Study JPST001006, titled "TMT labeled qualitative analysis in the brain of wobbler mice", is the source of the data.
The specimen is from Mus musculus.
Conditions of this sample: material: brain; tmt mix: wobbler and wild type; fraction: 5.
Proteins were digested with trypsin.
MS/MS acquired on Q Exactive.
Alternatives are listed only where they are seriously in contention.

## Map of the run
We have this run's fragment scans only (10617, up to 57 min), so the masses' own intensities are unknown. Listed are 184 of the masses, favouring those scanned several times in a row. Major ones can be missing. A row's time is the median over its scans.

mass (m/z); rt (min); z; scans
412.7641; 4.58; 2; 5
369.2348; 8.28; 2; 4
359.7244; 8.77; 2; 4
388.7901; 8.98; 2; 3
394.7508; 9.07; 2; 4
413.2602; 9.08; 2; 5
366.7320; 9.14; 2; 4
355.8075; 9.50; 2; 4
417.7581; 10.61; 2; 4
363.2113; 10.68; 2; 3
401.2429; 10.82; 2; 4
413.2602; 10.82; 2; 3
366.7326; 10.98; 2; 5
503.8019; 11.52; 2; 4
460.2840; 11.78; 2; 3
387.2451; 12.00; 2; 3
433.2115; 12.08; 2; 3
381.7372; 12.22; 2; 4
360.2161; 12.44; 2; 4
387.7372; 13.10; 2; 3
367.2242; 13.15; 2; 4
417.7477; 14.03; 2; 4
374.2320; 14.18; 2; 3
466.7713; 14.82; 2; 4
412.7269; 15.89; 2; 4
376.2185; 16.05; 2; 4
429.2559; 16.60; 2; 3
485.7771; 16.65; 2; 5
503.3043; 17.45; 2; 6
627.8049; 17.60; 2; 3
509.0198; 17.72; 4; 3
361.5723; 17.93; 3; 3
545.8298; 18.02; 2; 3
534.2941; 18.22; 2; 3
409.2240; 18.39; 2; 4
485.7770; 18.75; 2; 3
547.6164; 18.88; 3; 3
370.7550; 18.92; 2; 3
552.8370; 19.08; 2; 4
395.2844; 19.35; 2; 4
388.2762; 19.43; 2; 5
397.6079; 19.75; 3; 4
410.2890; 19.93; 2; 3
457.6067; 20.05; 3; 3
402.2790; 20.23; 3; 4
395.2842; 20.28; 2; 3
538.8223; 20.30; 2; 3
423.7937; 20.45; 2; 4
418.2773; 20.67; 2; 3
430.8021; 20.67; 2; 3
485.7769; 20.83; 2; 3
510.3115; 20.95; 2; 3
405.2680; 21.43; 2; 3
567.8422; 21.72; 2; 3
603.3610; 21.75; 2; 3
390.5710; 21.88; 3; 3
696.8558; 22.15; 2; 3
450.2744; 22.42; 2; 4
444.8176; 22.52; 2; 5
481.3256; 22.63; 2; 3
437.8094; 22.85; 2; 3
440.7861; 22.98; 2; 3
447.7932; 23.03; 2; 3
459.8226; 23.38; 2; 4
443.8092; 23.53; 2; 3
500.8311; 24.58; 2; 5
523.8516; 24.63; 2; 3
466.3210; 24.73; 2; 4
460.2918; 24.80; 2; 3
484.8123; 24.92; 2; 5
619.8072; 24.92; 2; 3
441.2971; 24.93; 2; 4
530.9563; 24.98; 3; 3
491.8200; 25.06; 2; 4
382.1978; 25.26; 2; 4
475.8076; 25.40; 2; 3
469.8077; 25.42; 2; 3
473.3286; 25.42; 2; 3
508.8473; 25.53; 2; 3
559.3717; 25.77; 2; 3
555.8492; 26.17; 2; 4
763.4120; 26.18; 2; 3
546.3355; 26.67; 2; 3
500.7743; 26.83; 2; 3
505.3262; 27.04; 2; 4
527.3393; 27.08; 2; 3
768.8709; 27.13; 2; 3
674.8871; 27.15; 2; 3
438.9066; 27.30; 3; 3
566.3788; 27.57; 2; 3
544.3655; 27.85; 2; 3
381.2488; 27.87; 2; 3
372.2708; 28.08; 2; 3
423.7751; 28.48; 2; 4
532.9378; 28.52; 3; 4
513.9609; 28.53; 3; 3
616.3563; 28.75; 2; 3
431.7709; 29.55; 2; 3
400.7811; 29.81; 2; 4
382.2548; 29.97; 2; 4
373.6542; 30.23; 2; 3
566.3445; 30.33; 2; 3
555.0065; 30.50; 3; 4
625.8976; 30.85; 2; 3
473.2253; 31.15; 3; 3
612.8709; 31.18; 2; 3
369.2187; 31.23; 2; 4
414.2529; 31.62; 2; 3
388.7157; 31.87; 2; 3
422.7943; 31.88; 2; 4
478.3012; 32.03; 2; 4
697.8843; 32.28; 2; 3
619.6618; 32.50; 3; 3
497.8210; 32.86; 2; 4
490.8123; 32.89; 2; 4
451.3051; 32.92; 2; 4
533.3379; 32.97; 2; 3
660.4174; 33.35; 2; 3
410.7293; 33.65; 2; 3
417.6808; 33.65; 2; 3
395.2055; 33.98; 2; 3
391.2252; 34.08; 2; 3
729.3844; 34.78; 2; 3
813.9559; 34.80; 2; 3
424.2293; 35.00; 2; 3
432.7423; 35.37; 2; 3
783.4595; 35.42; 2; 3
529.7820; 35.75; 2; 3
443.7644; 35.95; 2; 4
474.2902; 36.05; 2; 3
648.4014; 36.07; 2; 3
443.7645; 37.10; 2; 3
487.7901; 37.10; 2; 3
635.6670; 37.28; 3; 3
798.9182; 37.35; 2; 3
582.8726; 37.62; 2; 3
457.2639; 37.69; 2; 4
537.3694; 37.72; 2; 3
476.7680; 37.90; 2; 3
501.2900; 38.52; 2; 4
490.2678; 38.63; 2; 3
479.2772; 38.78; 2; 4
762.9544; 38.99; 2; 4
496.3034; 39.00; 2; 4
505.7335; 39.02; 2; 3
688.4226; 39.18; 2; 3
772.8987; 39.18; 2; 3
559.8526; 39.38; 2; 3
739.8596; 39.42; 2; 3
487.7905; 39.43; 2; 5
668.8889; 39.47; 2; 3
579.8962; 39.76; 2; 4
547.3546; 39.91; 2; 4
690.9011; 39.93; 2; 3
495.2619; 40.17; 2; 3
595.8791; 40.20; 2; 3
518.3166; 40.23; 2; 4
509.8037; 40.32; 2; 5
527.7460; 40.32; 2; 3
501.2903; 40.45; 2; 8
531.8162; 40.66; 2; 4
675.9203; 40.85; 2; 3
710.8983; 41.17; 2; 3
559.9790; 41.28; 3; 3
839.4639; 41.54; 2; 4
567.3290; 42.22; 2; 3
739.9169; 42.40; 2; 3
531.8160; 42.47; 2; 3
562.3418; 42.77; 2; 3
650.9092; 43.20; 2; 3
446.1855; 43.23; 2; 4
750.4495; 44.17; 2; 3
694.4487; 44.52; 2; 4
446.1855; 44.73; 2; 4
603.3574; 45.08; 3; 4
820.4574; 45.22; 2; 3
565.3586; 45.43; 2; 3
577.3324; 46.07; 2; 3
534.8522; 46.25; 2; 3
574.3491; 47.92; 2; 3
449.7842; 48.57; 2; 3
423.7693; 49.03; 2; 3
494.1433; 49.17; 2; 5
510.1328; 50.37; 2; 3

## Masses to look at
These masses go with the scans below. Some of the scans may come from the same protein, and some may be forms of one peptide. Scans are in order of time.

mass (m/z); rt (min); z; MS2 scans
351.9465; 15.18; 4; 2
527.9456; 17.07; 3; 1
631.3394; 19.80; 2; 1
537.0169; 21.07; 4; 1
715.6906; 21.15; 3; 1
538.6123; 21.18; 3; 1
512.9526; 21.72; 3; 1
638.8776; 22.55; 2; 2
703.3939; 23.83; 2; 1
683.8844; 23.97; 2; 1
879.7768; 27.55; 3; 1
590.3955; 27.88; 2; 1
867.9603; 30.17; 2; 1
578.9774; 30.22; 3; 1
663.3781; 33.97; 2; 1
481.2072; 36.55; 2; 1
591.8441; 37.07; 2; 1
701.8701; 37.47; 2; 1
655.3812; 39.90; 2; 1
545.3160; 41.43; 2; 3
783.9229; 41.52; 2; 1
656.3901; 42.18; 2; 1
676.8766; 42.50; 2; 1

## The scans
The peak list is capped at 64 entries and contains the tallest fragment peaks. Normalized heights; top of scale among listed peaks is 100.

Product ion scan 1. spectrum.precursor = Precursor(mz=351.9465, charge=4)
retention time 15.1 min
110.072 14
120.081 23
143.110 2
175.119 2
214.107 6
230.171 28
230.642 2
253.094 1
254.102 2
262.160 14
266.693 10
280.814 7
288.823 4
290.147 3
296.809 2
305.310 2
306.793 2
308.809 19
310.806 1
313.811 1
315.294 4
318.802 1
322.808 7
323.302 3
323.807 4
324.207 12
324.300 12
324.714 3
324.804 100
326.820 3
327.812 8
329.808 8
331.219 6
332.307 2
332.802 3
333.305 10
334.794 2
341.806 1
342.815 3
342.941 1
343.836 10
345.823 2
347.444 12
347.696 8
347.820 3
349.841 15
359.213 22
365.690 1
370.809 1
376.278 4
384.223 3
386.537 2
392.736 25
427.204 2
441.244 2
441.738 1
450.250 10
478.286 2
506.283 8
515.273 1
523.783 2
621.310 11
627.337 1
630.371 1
Assignments: y1 +K[+229.1629] (376.278), y2++ +R (266.693), y3++ +D (324.207), y4++ +H (392.736), y4+++ (262.160), y5++ +D (450.250), y6++ +F (523.783), b1 +[+229.1629]-E (359.213), b2 +F (506.283), b3 +D (621.310), b6+++ +HDR (343.836), y4-NH3++ (384.223), y5-H2O++ (441.244), y5-NH3++ (441.738), y6-NH3++ (515.273), a1 (331.219), a2 (478.286), precursor-H2O++++ (347.444), int(DH) (253.094), H immonium (110.072), F immonium (120.081), intact tag (230.171), precursor-H2O++++ M+1 (347.696)
Peptide: [+229.1629]-EFDHDRK[+229.1629] - very high, 99%

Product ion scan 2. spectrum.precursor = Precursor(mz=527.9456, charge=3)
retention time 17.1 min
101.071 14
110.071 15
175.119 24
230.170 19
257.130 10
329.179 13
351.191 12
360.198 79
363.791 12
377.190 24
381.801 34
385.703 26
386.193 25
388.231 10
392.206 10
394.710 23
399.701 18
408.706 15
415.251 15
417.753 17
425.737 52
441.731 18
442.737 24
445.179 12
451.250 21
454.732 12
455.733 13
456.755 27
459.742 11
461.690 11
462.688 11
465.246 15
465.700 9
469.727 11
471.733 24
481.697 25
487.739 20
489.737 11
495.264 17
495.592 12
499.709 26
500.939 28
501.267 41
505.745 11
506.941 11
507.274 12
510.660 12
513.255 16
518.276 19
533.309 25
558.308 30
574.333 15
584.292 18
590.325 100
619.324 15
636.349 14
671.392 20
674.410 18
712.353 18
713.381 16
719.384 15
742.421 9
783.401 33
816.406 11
Assignments: y1 +R (175.119), y4 +HSN (513.255), y4++ (257.130), y5 +A (584.292), y6 +Q (712.353), b3 +[+229.1629]-AEQ (558.308), b4 +L (671.392), Q immonium (101.071), H immonium (110.071), intact tag (230.170)
Peptide: [+229.1629]-AEQLAQQAHSNR - high, 90%

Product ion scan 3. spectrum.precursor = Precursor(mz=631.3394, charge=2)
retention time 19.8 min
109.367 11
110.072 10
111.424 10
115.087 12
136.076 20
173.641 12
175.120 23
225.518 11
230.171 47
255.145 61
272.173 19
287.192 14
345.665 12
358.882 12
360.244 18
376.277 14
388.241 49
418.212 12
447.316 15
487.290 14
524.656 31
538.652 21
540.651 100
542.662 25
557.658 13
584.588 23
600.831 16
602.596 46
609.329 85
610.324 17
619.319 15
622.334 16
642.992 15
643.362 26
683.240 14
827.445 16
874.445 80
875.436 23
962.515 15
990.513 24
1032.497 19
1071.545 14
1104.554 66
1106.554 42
Assignments: y1 +R (175.120), y2 +P (272.173), y5 +PSY (619.319), y8 +PGT (874.445), b1 +[+229.1629]-G (287.192), b2 +T (388.241), b5 +PGT (643.362), b7 +PS (827.445), b8 +Y (990.513), y2-NH3 (255.145), y3-NH3 (418.212), a2 (360.244), a8 (962.515), precursor-H2O++ (622.334), Y immonium (136.076), intact tag (230.171)
Peptide: [+229.1629]-GTPGTPSYPR - very high, 99%

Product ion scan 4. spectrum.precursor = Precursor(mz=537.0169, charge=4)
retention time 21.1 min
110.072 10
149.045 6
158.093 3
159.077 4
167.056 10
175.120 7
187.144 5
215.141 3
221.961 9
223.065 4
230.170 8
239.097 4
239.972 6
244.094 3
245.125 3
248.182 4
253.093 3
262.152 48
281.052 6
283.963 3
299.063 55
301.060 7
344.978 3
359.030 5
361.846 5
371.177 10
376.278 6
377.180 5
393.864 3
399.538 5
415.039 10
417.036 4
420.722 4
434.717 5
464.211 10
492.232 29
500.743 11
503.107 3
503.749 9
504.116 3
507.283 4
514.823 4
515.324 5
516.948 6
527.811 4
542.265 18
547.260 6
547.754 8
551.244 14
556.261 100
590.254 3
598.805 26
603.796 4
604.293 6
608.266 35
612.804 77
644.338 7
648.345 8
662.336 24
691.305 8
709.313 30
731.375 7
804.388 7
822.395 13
Assignments: y1 +R (175.120), y2 +S (262.152), y3 +D (377.180), y4 +S (464.211), y5 +S (551.244), y6 +G (608.266), y7 +T (709.313), y8 +L (822.395), b2 +[+229.1629]-YN (507.283), b3 +H (644.338), b4 +S (731.375), b5++ +H (434.717), b6++ +D (492.232), b7++ +Q (556.261), b7+++ (371.177), b8++ +L (612.804), b9++ +V (662.336), y1-NH3 (158.093), y2-NH3 (245.125), y6-H2O (590.254), y7-H2O (691.305), y8-H2O (804.388), b7-H2O++ (547.260), b8-H2O++ (603.796), b8-NH3++ (604.293), int(TG) (159.077), int(LT-CO) (187.144), int(LT) (215.141), int(DQ) (244.094), int(HD) (253.093), H immonium (110.072), intact tag (230.170)
Peptide: [+229.1629]-YNHSHDQLVLTGSSDSR - very high, 99%

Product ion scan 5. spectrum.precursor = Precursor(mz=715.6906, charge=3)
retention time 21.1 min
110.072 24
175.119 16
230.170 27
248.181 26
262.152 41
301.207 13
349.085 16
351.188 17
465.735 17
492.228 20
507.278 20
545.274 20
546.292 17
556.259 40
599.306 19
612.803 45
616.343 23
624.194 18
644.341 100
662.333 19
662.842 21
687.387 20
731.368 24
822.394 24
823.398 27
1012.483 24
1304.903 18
The same neutral mass as scan 4, at another charge and at about the same time. Recurring here: scan 4's b4, b6++, b7++, b8++, b9++, y1, y2 and y8.
Assignments: y1 +R (175.119), y2 +S (262.152), y8 (822.394), b2 +[+229.1629]-YN (507.278), b3 +H (644.341), b4 +S (731.368), b6++ +HD (492.228), b7++ +Q (556.259), b8++ +L (612.803), b9++ +V (662.333), a3 (616.343), H immonium (110.072), intact tag (230.170)
Peptide: [+229.1629]-YNHSHDQLVLTGSSDSR - very high, 99%

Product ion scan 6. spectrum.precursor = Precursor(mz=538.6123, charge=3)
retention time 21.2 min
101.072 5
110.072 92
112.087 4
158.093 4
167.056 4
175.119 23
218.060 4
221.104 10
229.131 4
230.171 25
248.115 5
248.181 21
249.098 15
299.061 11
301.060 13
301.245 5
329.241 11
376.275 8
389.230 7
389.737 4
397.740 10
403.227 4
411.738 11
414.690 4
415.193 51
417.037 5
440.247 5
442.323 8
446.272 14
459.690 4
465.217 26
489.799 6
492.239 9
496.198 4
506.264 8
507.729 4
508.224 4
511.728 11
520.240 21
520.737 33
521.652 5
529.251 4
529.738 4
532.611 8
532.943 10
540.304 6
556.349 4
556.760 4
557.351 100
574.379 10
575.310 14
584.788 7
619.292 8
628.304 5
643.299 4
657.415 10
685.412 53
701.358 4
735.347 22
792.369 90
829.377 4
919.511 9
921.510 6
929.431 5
Assignments: y1 +R (175.119), y4 +SIA (446.272), y5 +E (575.310), y6 +C[+57.0215] (735.347), y7 +G (792.369), y8 +H (929.431), y8++ (465.217), y9++ +Q (529.251), y11++ +ID (643.299), b1 +[+229.1629]-V (329.241), b2 +I (442.323), b3 +D (557.351), b4 +Q (685.412), b5++ +H (411.738), b6++ +G (440.247), b8++ +C[+57.0215]E (584.788), b9++ +S (628.304), y1-NH3 (158.093), y2-NH3 (229.131), y9-H2O++ (520.240), y9-NH3++ (520.737), b5-NH3++ (403.227), b9-H2O++ (619.292), a1 (301.245), a4 (657.415), precursor-H2O+++ (532.611), precursor-NH3+++ (532.943), int(GC[+57.0215]) (218.060), Q immonium (101.072), H immonium (110.072), R-NH3 immonium (112.087), intact tag (230.171)
Peptide: [+229.1629]-VIDQHGC[+57.0215]ESIAR - very high, 99%

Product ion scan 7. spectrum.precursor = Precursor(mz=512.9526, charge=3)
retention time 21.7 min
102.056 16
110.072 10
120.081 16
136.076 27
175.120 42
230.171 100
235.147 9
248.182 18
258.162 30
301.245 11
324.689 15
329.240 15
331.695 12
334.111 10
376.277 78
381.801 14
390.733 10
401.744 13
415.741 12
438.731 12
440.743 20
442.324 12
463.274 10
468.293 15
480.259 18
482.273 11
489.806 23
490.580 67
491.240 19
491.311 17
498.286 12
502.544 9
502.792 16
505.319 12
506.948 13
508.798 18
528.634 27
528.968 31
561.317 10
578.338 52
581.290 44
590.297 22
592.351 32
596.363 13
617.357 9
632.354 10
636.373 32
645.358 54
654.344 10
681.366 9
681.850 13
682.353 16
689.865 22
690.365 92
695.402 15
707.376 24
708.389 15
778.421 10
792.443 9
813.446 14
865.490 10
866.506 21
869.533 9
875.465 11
Assignments: y1 +K[+229.1629] (376.277), y2 +D (491.311), y3 +S (578.338), y4 +E (707.376), y5 +A (778.421), y6 +P (875.465), b2++ +[+229.1629]-ER (258.162), b3++ +F (331.695), b5++ +PA (415.741), b6++ +E (480.259), b8++ +SD (581.290), y3-NH3 (561.317), b2-NH3 (498.286), b3-NH3 (645.358), b5-NH3 (813.446), precursor-H2O+++ (506.948), E immonium (102.056), F immonium (120.081), intact tag (230.171)
Peptide: [+229.1629]-ERFPAESDK[+229.1629] - very high, 99%

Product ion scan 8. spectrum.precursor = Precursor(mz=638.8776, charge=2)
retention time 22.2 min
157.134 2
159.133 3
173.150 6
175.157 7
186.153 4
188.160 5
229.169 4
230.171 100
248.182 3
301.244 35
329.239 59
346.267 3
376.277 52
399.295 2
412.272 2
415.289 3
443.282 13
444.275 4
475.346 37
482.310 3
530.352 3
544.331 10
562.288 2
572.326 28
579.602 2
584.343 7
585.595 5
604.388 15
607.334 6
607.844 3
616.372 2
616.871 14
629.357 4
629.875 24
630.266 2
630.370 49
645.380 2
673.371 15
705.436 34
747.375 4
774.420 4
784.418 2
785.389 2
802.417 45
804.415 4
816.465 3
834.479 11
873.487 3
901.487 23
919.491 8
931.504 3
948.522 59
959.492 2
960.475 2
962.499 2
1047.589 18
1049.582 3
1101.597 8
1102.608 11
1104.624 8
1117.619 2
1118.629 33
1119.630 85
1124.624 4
Assignments: y1 +K[+229.1629] (376.277), y2 +V (475.346), y3 +E (604.388), y4 +T (705.436), y5 +E (834.479), y6 +N (948.522), b1 +[+229.1629]-V (329.239), b2 +N (443.282), b3 +E (572.326), b4 +T (673.371), b5 +E (802.417), b6 +V (901.487), y5-H2O (816.465), y6-NH3 (931.504), b5-NH3 (785.389), a1 (301.244), a2 (415.289), a3 (544.331), a4 (645.380), a5 (774.420), a6 (873.487), precursor-H2O++ (629.875), precursor-NH3++ (630.370), intact tag (230.171)
Peptide: [+229.1629]-VNETEVK[+229.1629] - very high, 99%

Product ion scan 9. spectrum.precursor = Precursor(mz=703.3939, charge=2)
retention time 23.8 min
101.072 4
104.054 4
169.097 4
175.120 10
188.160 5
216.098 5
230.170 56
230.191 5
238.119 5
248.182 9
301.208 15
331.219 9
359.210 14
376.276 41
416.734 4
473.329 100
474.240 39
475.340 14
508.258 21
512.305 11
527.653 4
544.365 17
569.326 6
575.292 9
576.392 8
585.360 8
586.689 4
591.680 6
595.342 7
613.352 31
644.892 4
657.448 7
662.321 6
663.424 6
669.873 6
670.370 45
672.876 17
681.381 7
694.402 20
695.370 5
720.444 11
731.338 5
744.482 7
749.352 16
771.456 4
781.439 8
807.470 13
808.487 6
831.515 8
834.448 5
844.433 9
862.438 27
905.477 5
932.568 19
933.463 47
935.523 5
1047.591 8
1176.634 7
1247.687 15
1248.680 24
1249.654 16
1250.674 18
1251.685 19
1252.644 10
Assignments: y1 +K[+229.1629] (376.276), y2 +P (473.329), y3 +A (544.365), y4 +L (657.448), y5 +S (744.482), y6 +S (831.515), y7 +T (932.568), y8 +D (1047.591), b1 +[+229.1629]-E (359.210), b2 +D (474.240), b3 +T (575.292), b4 +S (662.321), b5 +S (749.352), b6 +L (862.438), b5-H2O (731.338), b6-H2O (844.433), a1 (331.219), precursor-H2O++ (694.402), int(AP) (169.097), intact tag (230.170)
Peptide: [+229.1629]-EDTSSLAPK[+229.1629] - high, 90%

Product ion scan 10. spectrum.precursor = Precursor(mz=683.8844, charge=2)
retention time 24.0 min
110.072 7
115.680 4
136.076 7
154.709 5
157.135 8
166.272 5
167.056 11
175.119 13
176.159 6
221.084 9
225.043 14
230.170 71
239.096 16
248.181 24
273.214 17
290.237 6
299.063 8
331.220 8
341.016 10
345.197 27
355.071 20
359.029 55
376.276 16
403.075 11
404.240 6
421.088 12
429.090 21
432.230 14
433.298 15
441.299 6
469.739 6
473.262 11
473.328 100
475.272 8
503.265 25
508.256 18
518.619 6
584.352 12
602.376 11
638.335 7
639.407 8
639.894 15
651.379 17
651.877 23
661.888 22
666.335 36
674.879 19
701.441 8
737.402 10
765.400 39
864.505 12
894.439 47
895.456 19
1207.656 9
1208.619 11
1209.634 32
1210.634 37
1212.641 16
Assignments: y1 +K[+229.1629] (376.276), y2 +P (473.328), y3 +E (602.376), y4 +V (701.441), y5 +Y (864.505), b1 +[+229.1629]-D (345.197), b2 +S (432.230), b3 +A (503.265), b4 +Y (666.335), b5 +V (765.400), b6 +E (894.439), a3 (475.272), a4 (638.335), a5 (737.402), precursor-H2O++ (674.879), Y immonium (136.076), intact tag (230.170)
Peptide: [+229.1629]-DSAYVEPK[+229.1629] - very high, 99%

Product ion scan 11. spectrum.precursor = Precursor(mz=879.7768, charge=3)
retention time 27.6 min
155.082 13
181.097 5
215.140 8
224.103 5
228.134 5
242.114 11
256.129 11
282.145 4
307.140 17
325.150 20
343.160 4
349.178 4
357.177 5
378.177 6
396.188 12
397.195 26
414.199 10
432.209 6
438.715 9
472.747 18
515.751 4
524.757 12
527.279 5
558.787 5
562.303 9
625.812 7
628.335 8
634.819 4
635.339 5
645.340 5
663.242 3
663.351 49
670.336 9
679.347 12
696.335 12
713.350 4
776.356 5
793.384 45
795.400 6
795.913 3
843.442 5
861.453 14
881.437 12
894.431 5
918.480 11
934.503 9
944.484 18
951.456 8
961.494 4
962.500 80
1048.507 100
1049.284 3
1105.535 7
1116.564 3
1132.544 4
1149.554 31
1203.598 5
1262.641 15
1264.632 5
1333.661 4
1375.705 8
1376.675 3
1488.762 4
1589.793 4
Assignments: y3 +SSR (349.178), y6 +PSY (696.335), y7 +P (793.384), y7++ (397.195), y8 +T (894.431), y9 +G (951.456), y10 +P (1048.507), y10++ (524.757), y11 +T (1149.554), y12 +I (1262.641), y13 +A (1333.661), y23++ (1132.544), b4 (562.303), b5 +T (663.351), b7 +PT (861.453), b8 +T (962.500), b10 +PG (1116.564), b11 +S (1203.598), b13 +TA (1375.705), b14 +I (1488.762), y7-NH3 (776.356), y8-H2O++ (438.715), y10-H2O++ (515.751), b5-H2O (645.340), b7-H2O (843.442), b8-H2O (944.484), a8 (934.503), int(PG) (155.082), int(IT) (215.140), int(PGS-H2O) (224.103), int(PGS) (242.114), int(TPG) (256.129), int(PPS) (282.145), int(TPGS) (343.160), int(TTPG) (357.177), int(PGSTA) (414.199), int(PGSTAI) (527.279)
Peptide: [+229.1629]-SGTSTPTTPGSTAITPGTPPSYSSR - very high, 99%

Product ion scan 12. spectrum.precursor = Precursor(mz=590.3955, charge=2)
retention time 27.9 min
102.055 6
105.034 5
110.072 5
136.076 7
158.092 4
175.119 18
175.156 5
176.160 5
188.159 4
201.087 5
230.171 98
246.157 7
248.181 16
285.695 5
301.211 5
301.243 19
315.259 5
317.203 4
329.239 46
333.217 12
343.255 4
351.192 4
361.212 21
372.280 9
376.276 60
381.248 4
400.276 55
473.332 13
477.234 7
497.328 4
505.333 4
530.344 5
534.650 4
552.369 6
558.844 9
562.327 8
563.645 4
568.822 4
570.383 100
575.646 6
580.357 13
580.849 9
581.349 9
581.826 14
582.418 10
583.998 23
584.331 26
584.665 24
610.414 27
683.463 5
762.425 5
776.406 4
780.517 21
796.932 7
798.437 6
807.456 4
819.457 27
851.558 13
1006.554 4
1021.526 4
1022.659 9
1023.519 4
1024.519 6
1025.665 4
Assignments: y1 +K[+229.1629] (376.276), y2 +P (473.332), y3 +P (570.383), y4 +I (683.463), y5 +P (780.517), y6 +A (851.558), b1 +[+229.1629]-V (329.239), b2 +A (400.276), b3 +P (497.328), b4 +I (610.414), y3-H2O (552.369), a1 (301.243), a2 (372.280), a4 (582.418), intact tag (230.171)
Peptide: [+229.1629]-VAPIPPK[+229.1629] - high, 90%; else [+229.1629]-VAPLPPK[+229.1629] - very low, 5%
The I/L forms fit the peaks equally well.

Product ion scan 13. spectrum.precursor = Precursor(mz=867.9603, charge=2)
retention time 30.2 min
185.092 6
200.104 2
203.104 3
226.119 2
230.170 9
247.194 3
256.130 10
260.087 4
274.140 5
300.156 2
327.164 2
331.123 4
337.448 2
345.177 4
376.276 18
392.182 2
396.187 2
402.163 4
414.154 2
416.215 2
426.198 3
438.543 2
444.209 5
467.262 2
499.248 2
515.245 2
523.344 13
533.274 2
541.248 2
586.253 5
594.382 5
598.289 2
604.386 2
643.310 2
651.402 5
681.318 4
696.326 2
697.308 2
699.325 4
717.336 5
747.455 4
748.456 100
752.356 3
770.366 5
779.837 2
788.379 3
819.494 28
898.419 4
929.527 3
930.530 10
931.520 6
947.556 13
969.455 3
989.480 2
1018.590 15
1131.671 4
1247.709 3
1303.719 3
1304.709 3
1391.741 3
Assignments: y1 +K[+229.1629] (376.276), y2 +F (523.344), y3 +A (594.382), y4 +G (651.402), y5 +P (748.456), y6 +A (819.494), y7 +Q (947.556), y8 +A (1018.590), y9 +L (1131.671), y11 +GD (1303.719), b2 +TT (203.104), b3 +A (274.140), b4 +A (345.177), b8 (717.336), b9 +A (788.379), y7-NH3 (930.530), b2-H2O (185.092), b3-H2O (256.130), b4-H2O (327.164), b7-H2O (586.253), b8-H2O (699.325), b9-H2O (770.366), b10-H2O (898.419), b11-H2O (969.455), int(AQ) (200.104), int(APG) (226.119), int(SGD) (260.087), int(DLA) (300.156), int(ASGD) (331.123), intact tag (230.170)
Peptide: TTAASGDLAQAPGAFK[+229.1629] - very high, 99%

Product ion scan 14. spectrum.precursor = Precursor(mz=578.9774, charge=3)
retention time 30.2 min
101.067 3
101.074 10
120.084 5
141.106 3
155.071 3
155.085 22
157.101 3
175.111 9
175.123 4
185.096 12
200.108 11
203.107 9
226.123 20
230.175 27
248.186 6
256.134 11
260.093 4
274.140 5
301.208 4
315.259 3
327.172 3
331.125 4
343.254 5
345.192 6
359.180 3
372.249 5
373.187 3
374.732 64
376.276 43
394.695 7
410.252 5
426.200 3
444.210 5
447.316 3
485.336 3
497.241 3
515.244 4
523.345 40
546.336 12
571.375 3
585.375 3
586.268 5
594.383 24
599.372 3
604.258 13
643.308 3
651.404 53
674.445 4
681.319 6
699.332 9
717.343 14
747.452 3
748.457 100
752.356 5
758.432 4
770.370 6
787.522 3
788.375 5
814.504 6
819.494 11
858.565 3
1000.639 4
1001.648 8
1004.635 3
Same neutral mass as scan 13, at another charge and at about the same time. Shared peaks include that scan's b8, b9, y1, y2, y3, y4, y5 and y6.
Assignments: y1 +K[+229.1629] (376.276), y2 +F (523.345), y3 +A (594.383), y4 +G (651.404), y5 +P (748.457), y5++ (374.732), y6 +A (819.494), y6++ (410.252), b3 +TTA (274.140), b7 (604.258), b8 +L (717.343), b9 +A (788.375), b8-H2O (699.332), b9-H2O (770.370), int(ASGD) (331.125), int(PGAF) (373.187)
Peptide: TTAASGDLAQAPGAFK[+229.1629] - very high, 99%

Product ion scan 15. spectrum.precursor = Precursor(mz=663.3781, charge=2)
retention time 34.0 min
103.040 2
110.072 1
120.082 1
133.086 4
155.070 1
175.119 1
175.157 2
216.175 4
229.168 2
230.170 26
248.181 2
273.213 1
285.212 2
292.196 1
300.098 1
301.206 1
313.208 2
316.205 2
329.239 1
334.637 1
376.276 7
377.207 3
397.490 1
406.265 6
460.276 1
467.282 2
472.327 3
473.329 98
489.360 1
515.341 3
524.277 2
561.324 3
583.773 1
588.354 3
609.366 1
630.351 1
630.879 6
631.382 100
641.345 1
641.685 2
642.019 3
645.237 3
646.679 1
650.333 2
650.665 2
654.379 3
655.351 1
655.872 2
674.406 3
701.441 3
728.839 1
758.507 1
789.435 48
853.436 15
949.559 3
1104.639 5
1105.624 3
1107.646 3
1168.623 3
Assignments: y1 +K[+229.1629] (376.276), y2 +P (473.329), y3 +D (588.354), y4 +I (701.441), y6 +FT (949.559), b1 +[+229.1629]-M[+15.9949] (377.207), b2 +F (524.277), b5 +TID (853.436), b2-CH4SO (460.276), b3-CH4SO (561.324), b4-CH4SO (674.406), b5-CH4SO (789.435), precursor-CH4SO++ (631.382), precursor-H2O++ (654.379), F immonium (120.082), intact tag (230.170)
Peptide: [+229.1629]-M[+15.9949]FTIDPK[+229.1629] - very high, 99%

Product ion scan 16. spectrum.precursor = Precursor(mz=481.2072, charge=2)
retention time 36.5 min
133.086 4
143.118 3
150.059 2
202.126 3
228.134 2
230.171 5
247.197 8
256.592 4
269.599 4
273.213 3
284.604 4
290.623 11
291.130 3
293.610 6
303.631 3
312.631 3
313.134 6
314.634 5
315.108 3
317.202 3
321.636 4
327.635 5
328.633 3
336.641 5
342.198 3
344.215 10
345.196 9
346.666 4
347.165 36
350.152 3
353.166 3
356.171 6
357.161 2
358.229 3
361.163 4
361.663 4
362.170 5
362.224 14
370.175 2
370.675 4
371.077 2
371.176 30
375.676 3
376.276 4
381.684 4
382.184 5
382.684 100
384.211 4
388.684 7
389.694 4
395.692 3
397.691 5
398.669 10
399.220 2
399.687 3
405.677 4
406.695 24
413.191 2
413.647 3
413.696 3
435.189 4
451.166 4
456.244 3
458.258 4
Assignments: none made
Peptide: no peptide assigned

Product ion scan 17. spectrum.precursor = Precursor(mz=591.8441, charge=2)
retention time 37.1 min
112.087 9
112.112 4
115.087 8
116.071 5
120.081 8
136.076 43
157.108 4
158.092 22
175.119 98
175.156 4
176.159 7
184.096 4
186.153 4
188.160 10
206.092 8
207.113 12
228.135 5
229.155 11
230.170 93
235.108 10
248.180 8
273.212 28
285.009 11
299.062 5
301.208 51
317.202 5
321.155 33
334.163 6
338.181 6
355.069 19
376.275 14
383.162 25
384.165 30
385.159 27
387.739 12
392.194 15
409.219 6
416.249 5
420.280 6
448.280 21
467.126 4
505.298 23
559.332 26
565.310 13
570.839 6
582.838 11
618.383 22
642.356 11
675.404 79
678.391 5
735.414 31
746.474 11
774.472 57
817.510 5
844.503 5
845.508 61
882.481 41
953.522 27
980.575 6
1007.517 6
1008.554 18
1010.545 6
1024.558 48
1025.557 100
Assignments: y1 +R (175.119), y2 +Y (338.181), y3 +A (409.219), y5 +GV (565.310), y6 +L (678.391), y7 +G (735.414), y8 +F (882.481), b1 +[+229.1629]-A (301.208), b2 +F (448.280), b3 +G (505.298), b4 +L (618.383), b5 +G (675.404), b6 +V (774.472), b7 +A (845.508), y1-H2O (157.108), y1-NH3 (158.092), y2-NH3 (321.155), y3-NH3 (392.194), a1 (273.212), a2 (420.280), a6 (746.474), a7 (817.510), precursor-H2O++ (582.838), int(AY-CO) (207.113), int(GLG) (228.135), int(AY) (235.108), R-NH3 immonium (112.087), F immonium (120.081), Y immonium (136.076), intact tag (230.170)
Peptide: [+229.1629]-AFGLGVAYR - very high, 99%

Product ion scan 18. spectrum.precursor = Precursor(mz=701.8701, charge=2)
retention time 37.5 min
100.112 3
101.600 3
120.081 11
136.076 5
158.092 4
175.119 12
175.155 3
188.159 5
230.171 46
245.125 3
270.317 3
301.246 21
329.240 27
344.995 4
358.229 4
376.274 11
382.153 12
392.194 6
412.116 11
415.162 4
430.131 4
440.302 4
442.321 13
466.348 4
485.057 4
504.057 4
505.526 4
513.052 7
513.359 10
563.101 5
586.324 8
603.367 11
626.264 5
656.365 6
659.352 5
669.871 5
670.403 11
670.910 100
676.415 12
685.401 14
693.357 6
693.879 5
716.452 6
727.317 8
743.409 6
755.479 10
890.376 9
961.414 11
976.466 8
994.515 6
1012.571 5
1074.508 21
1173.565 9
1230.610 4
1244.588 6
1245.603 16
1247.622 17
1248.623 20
Assignments: y1 +R (175.119), y5 (626.264), y6 +T (727.317), y7 +Y (890.376), y8 +A (961.414), y9 +L (1074.508), b1 +[+229.1629]-V (329.240), b2 +L (442.321), b3 +A (513.359), b4 +Y (676.415), b7 +TGC[+57.0215] (994.515), y1-NH3 (158.092), y2-NH3 (245.125), y3-NH3 (392.194), a1 (301.246), precursor-NH3++ (693.357), F immonium (120.081), Y immonium (136.076), intact tag (230.171)
Peptide: [+229.1629]-VLAYTGC[+57.0215]FSR - very high, 99%

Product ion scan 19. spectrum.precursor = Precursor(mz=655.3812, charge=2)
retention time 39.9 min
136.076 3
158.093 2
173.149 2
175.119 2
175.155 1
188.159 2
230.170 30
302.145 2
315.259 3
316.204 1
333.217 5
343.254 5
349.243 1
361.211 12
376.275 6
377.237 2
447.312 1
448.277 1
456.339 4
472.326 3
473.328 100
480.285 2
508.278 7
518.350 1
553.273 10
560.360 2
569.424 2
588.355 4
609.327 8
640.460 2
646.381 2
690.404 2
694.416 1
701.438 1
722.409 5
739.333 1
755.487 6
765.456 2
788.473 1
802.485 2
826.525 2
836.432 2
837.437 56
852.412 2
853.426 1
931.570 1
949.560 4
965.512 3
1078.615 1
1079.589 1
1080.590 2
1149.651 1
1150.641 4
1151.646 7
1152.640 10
Compared with scan 15, this peptide measures about 15.99 Da lighter. Shared peaks include that scan's y1, y2, y3, y4 and y6. Shifted by that mass: that scan's b1 to 361.211, b2 to 508.278, b5 to 837.437.
Assignments: y1 +K[+229.1629] (376.275), y2 +P (473.328), y3 +D (588.355), y4 +I (701.438), y5 +T (802.485), y6 +F (949.560), b1 +[+229.1629]-M (361.211), b2 +F (508.278), b3 +T (609.327), b4 +I (722.409), b5 +D (837.437), a1 (333.217), a2 (480.285), a4 (694.416), precursor-H2O++ (646.381), intact tag (230.170)
Peptide: [+229.1629]-MFTIDPK[+229.1629] - very high, 99%

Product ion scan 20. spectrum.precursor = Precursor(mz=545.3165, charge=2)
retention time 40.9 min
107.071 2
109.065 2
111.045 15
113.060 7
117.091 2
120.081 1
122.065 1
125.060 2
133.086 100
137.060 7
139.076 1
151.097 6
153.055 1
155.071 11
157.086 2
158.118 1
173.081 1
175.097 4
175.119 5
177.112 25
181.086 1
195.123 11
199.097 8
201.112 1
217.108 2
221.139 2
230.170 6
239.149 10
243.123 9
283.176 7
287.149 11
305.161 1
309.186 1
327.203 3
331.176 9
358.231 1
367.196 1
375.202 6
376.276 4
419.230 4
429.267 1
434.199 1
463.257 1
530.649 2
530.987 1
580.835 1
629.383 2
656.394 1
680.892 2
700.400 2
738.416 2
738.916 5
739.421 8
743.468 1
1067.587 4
Assignments: none made
Peptide: none found

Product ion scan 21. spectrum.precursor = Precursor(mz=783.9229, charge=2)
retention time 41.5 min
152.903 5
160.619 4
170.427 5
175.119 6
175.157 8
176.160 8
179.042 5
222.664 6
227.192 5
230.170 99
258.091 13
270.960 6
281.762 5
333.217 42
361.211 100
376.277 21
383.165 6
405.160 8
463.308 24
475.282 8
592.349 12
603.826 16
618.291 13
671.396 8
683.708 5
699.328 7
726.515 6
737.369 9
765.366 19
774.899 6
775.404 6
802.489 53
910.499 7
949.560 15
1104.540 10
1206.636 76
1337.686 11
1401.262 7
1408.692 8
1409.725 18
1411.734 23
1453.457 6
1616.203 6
Assignments: y1 +K[+229.1629] (376.277), y2 +S (463.308), y3 +E (592.349), y5 +PI (802.489), y6 +F (949.560), y6++ (475.282), y8 +PC[+57.0215] (1206.636), y8++ (603.826), b1 +[+229.1629]-M (361.211), b3 +PC[+57.0215] (618.291), b4 +F (765.366), b7 +PIE (1104.540), a1 (333.217), a4 (737.369), precursor-NH3++ (775.404), int(PC[+57.0215]) (258.091), int(PC[+57.0215]F) (405.160), intact tag (230.170)
Peptide: [+229.1629]-MPC[+57.0215]FPIESK[+229.1629] - very high, 99%

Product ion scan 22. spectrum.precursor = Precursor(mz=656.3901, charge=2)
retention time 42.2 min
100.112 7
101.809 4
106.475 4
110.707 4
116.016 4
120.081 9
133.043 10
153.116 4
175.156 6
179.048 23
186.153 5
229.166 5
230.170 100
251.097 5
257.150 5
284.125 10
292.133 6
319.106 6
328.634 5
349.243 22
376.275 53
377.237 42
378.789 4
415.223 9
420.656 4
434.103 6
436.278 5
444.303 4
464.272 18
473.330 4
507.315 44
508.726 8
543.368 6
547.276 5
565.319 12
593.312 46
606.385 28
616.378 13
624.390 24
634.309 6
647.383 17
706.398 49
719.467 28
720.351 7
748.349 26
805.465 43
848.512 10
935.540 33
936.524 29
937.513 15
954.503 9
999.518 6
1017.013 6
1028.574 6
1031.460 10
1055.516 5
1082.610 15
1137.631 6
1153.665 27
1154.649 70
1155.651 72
Assignments: y1 +K[+229.1629] (376.275), y2 +M (507.315), y3 +V (606.385), y4 +L (719.467), y5 +E (848.512), y6 +S (935.540), b1 +[+229.1629]-F (377.237), b2 +S (464.272), b3 +E (593.312), b4 +L (706.398), b5 +V (805.465), a1 (349.243), a2 (436.278), a3 (565.319), precursor-H2O++ (647.383), F immonium (120.081), intact tag (230.170)
Peptide: [+229.1629]-FSELVMK[+229.1629] - very high, 99%

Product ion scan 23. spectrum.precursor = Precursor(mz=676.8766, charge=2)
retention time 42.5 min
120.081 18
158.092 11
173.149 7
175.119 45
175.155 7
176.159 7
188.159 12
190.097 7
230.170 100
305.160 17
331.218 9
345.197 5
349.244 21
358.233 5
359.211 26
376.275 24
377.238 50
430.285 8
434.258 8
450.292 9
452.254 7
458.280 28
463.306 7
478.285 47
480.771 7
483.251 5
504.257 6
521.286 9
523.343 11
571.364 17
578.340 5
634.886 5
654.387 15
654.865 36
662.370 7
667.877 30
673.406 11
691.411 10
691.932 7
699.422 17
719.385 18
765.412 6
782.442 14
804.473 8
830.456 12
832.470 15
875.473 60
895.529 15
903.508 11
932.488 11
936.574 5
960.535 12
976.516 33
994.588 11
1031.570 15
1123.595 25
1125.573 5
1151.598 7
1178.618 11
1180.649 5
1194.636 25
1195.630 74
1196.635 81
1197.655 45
Assignments: y1 +R (175.119), y5 (521.286), y9 (875.473), y10 +T (976.516), b1 +[+229.1629]-F (377.238), b2 +T (478.285), b4 +PS (662.370), b5 +G (719.385), b6 +I (832.470), b7 +A (903.508), b8 +G (960.535), b9 +A (1031.570), y1-NH3 (158.092), y2-NH3 (305.160), y5-NH3 (504.257), a1 (349.244), a2 (450.292), precursor-H2O++ (667.877), F immonium (120.081), intact tag (230.170)
Peptide: [+229.1629]-FTPSGIAGAFR - very high, 99%

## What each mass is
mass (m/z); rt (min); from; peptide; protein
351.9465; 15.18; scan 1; [+229.1629]-EFDHDRK[+229.1629]; Map2
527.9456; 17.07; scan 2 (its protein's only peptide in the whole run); [+229.1629]-AEQLAQQAHSNR; Crh (rests on one peptide)
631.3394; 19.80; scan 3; [+229.1629]-GTPGTPSYPR; Map2
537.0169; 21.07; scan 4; [+229.1629]-YNHSHDQLVLTGSSDSR; Eipr1
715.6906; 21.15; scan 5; [+229.1629]-YNHSHDQLVLTGSSDSR; Eipr1
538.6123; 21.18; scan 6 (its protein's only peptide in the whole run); [+229.1629]-VIDQHGC[+57.0215]ESIAR; Rilpl1 (rests on one peptide)
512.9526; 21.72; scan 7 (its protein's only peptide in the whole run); [+229.1629]-ERFPAESDK[+229.1629]; Calcoco1 (rests on one peptide)
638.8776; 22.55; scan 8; [+229.1629]-VNETEVK[+229.1629]; Map2
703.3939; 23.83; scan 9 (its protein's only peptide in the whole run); [+229.1629]-EDTSSLAPK[+229.1629]; Mfsd4a (rests on one peptide)
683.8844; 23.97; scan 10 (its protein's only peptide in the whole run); [+229.1629]-DSAYVEPK[+229.1629]; Cacnb2 (rests on one peptide)
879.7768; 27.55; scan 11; [+229.1629]-SGTSTPTTPGSTAITPGTPPSYSSR; Map2
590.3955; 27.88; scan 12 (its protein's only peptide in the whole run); [+229.1629]-VAPIPPK[+229.1629]; Arhgap44 (or a close relative) (rests on one peptide)
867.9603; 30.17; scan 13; TTAASGDLAQAPGAFK[+229.1629]; Map2
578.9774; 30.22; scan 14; TTAASGDLAQAPGAFK[+229.1629]; Map2
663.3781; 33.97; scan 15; [+229.1629]-M[+15.9949]FTIDPK[+229.1629]; Map2
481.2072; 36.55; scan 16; unknown; -
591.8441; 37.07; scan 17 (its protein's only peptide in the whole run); [+229.1629]-AFGLGVAYR; Fsd1 (rests on one peptide)
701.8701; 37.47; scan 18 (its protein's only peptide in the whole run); [+229.1629]-VLAYTGC[+57.0215]FSR; Usp32 (rests on one peptide)
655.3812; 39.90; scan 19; [+229.1629]-MFTIDPK[+229.1629]; Map2
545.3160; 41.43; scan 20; likely a PEG-type polymer or detergent, one of a series with steps of C2H4O; -
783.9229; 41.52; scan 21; [+229.1629]-MPC[+57.0215]FPIESK[+229.1629]; Map2
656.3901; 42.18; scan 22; [+229.1629]-FSELVMK[+229.1629]; Ckap5
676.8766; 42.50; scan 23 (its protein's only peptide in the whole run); [+229.1629]-FTPSGIAGAFR; Atp5mf (rests on one peptide)

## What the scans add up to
- Scans 1, 3, 8, 11, 13, 14, 15, 19 and 21: 7 peptides of Microtubule-associated protein 2 (Map2, P20357). These scans cover residues 660-666, 757-765, 951-957, 1111-1117, 1511-1526, 1592-1616 and 1619-1628 of its 1828 residues.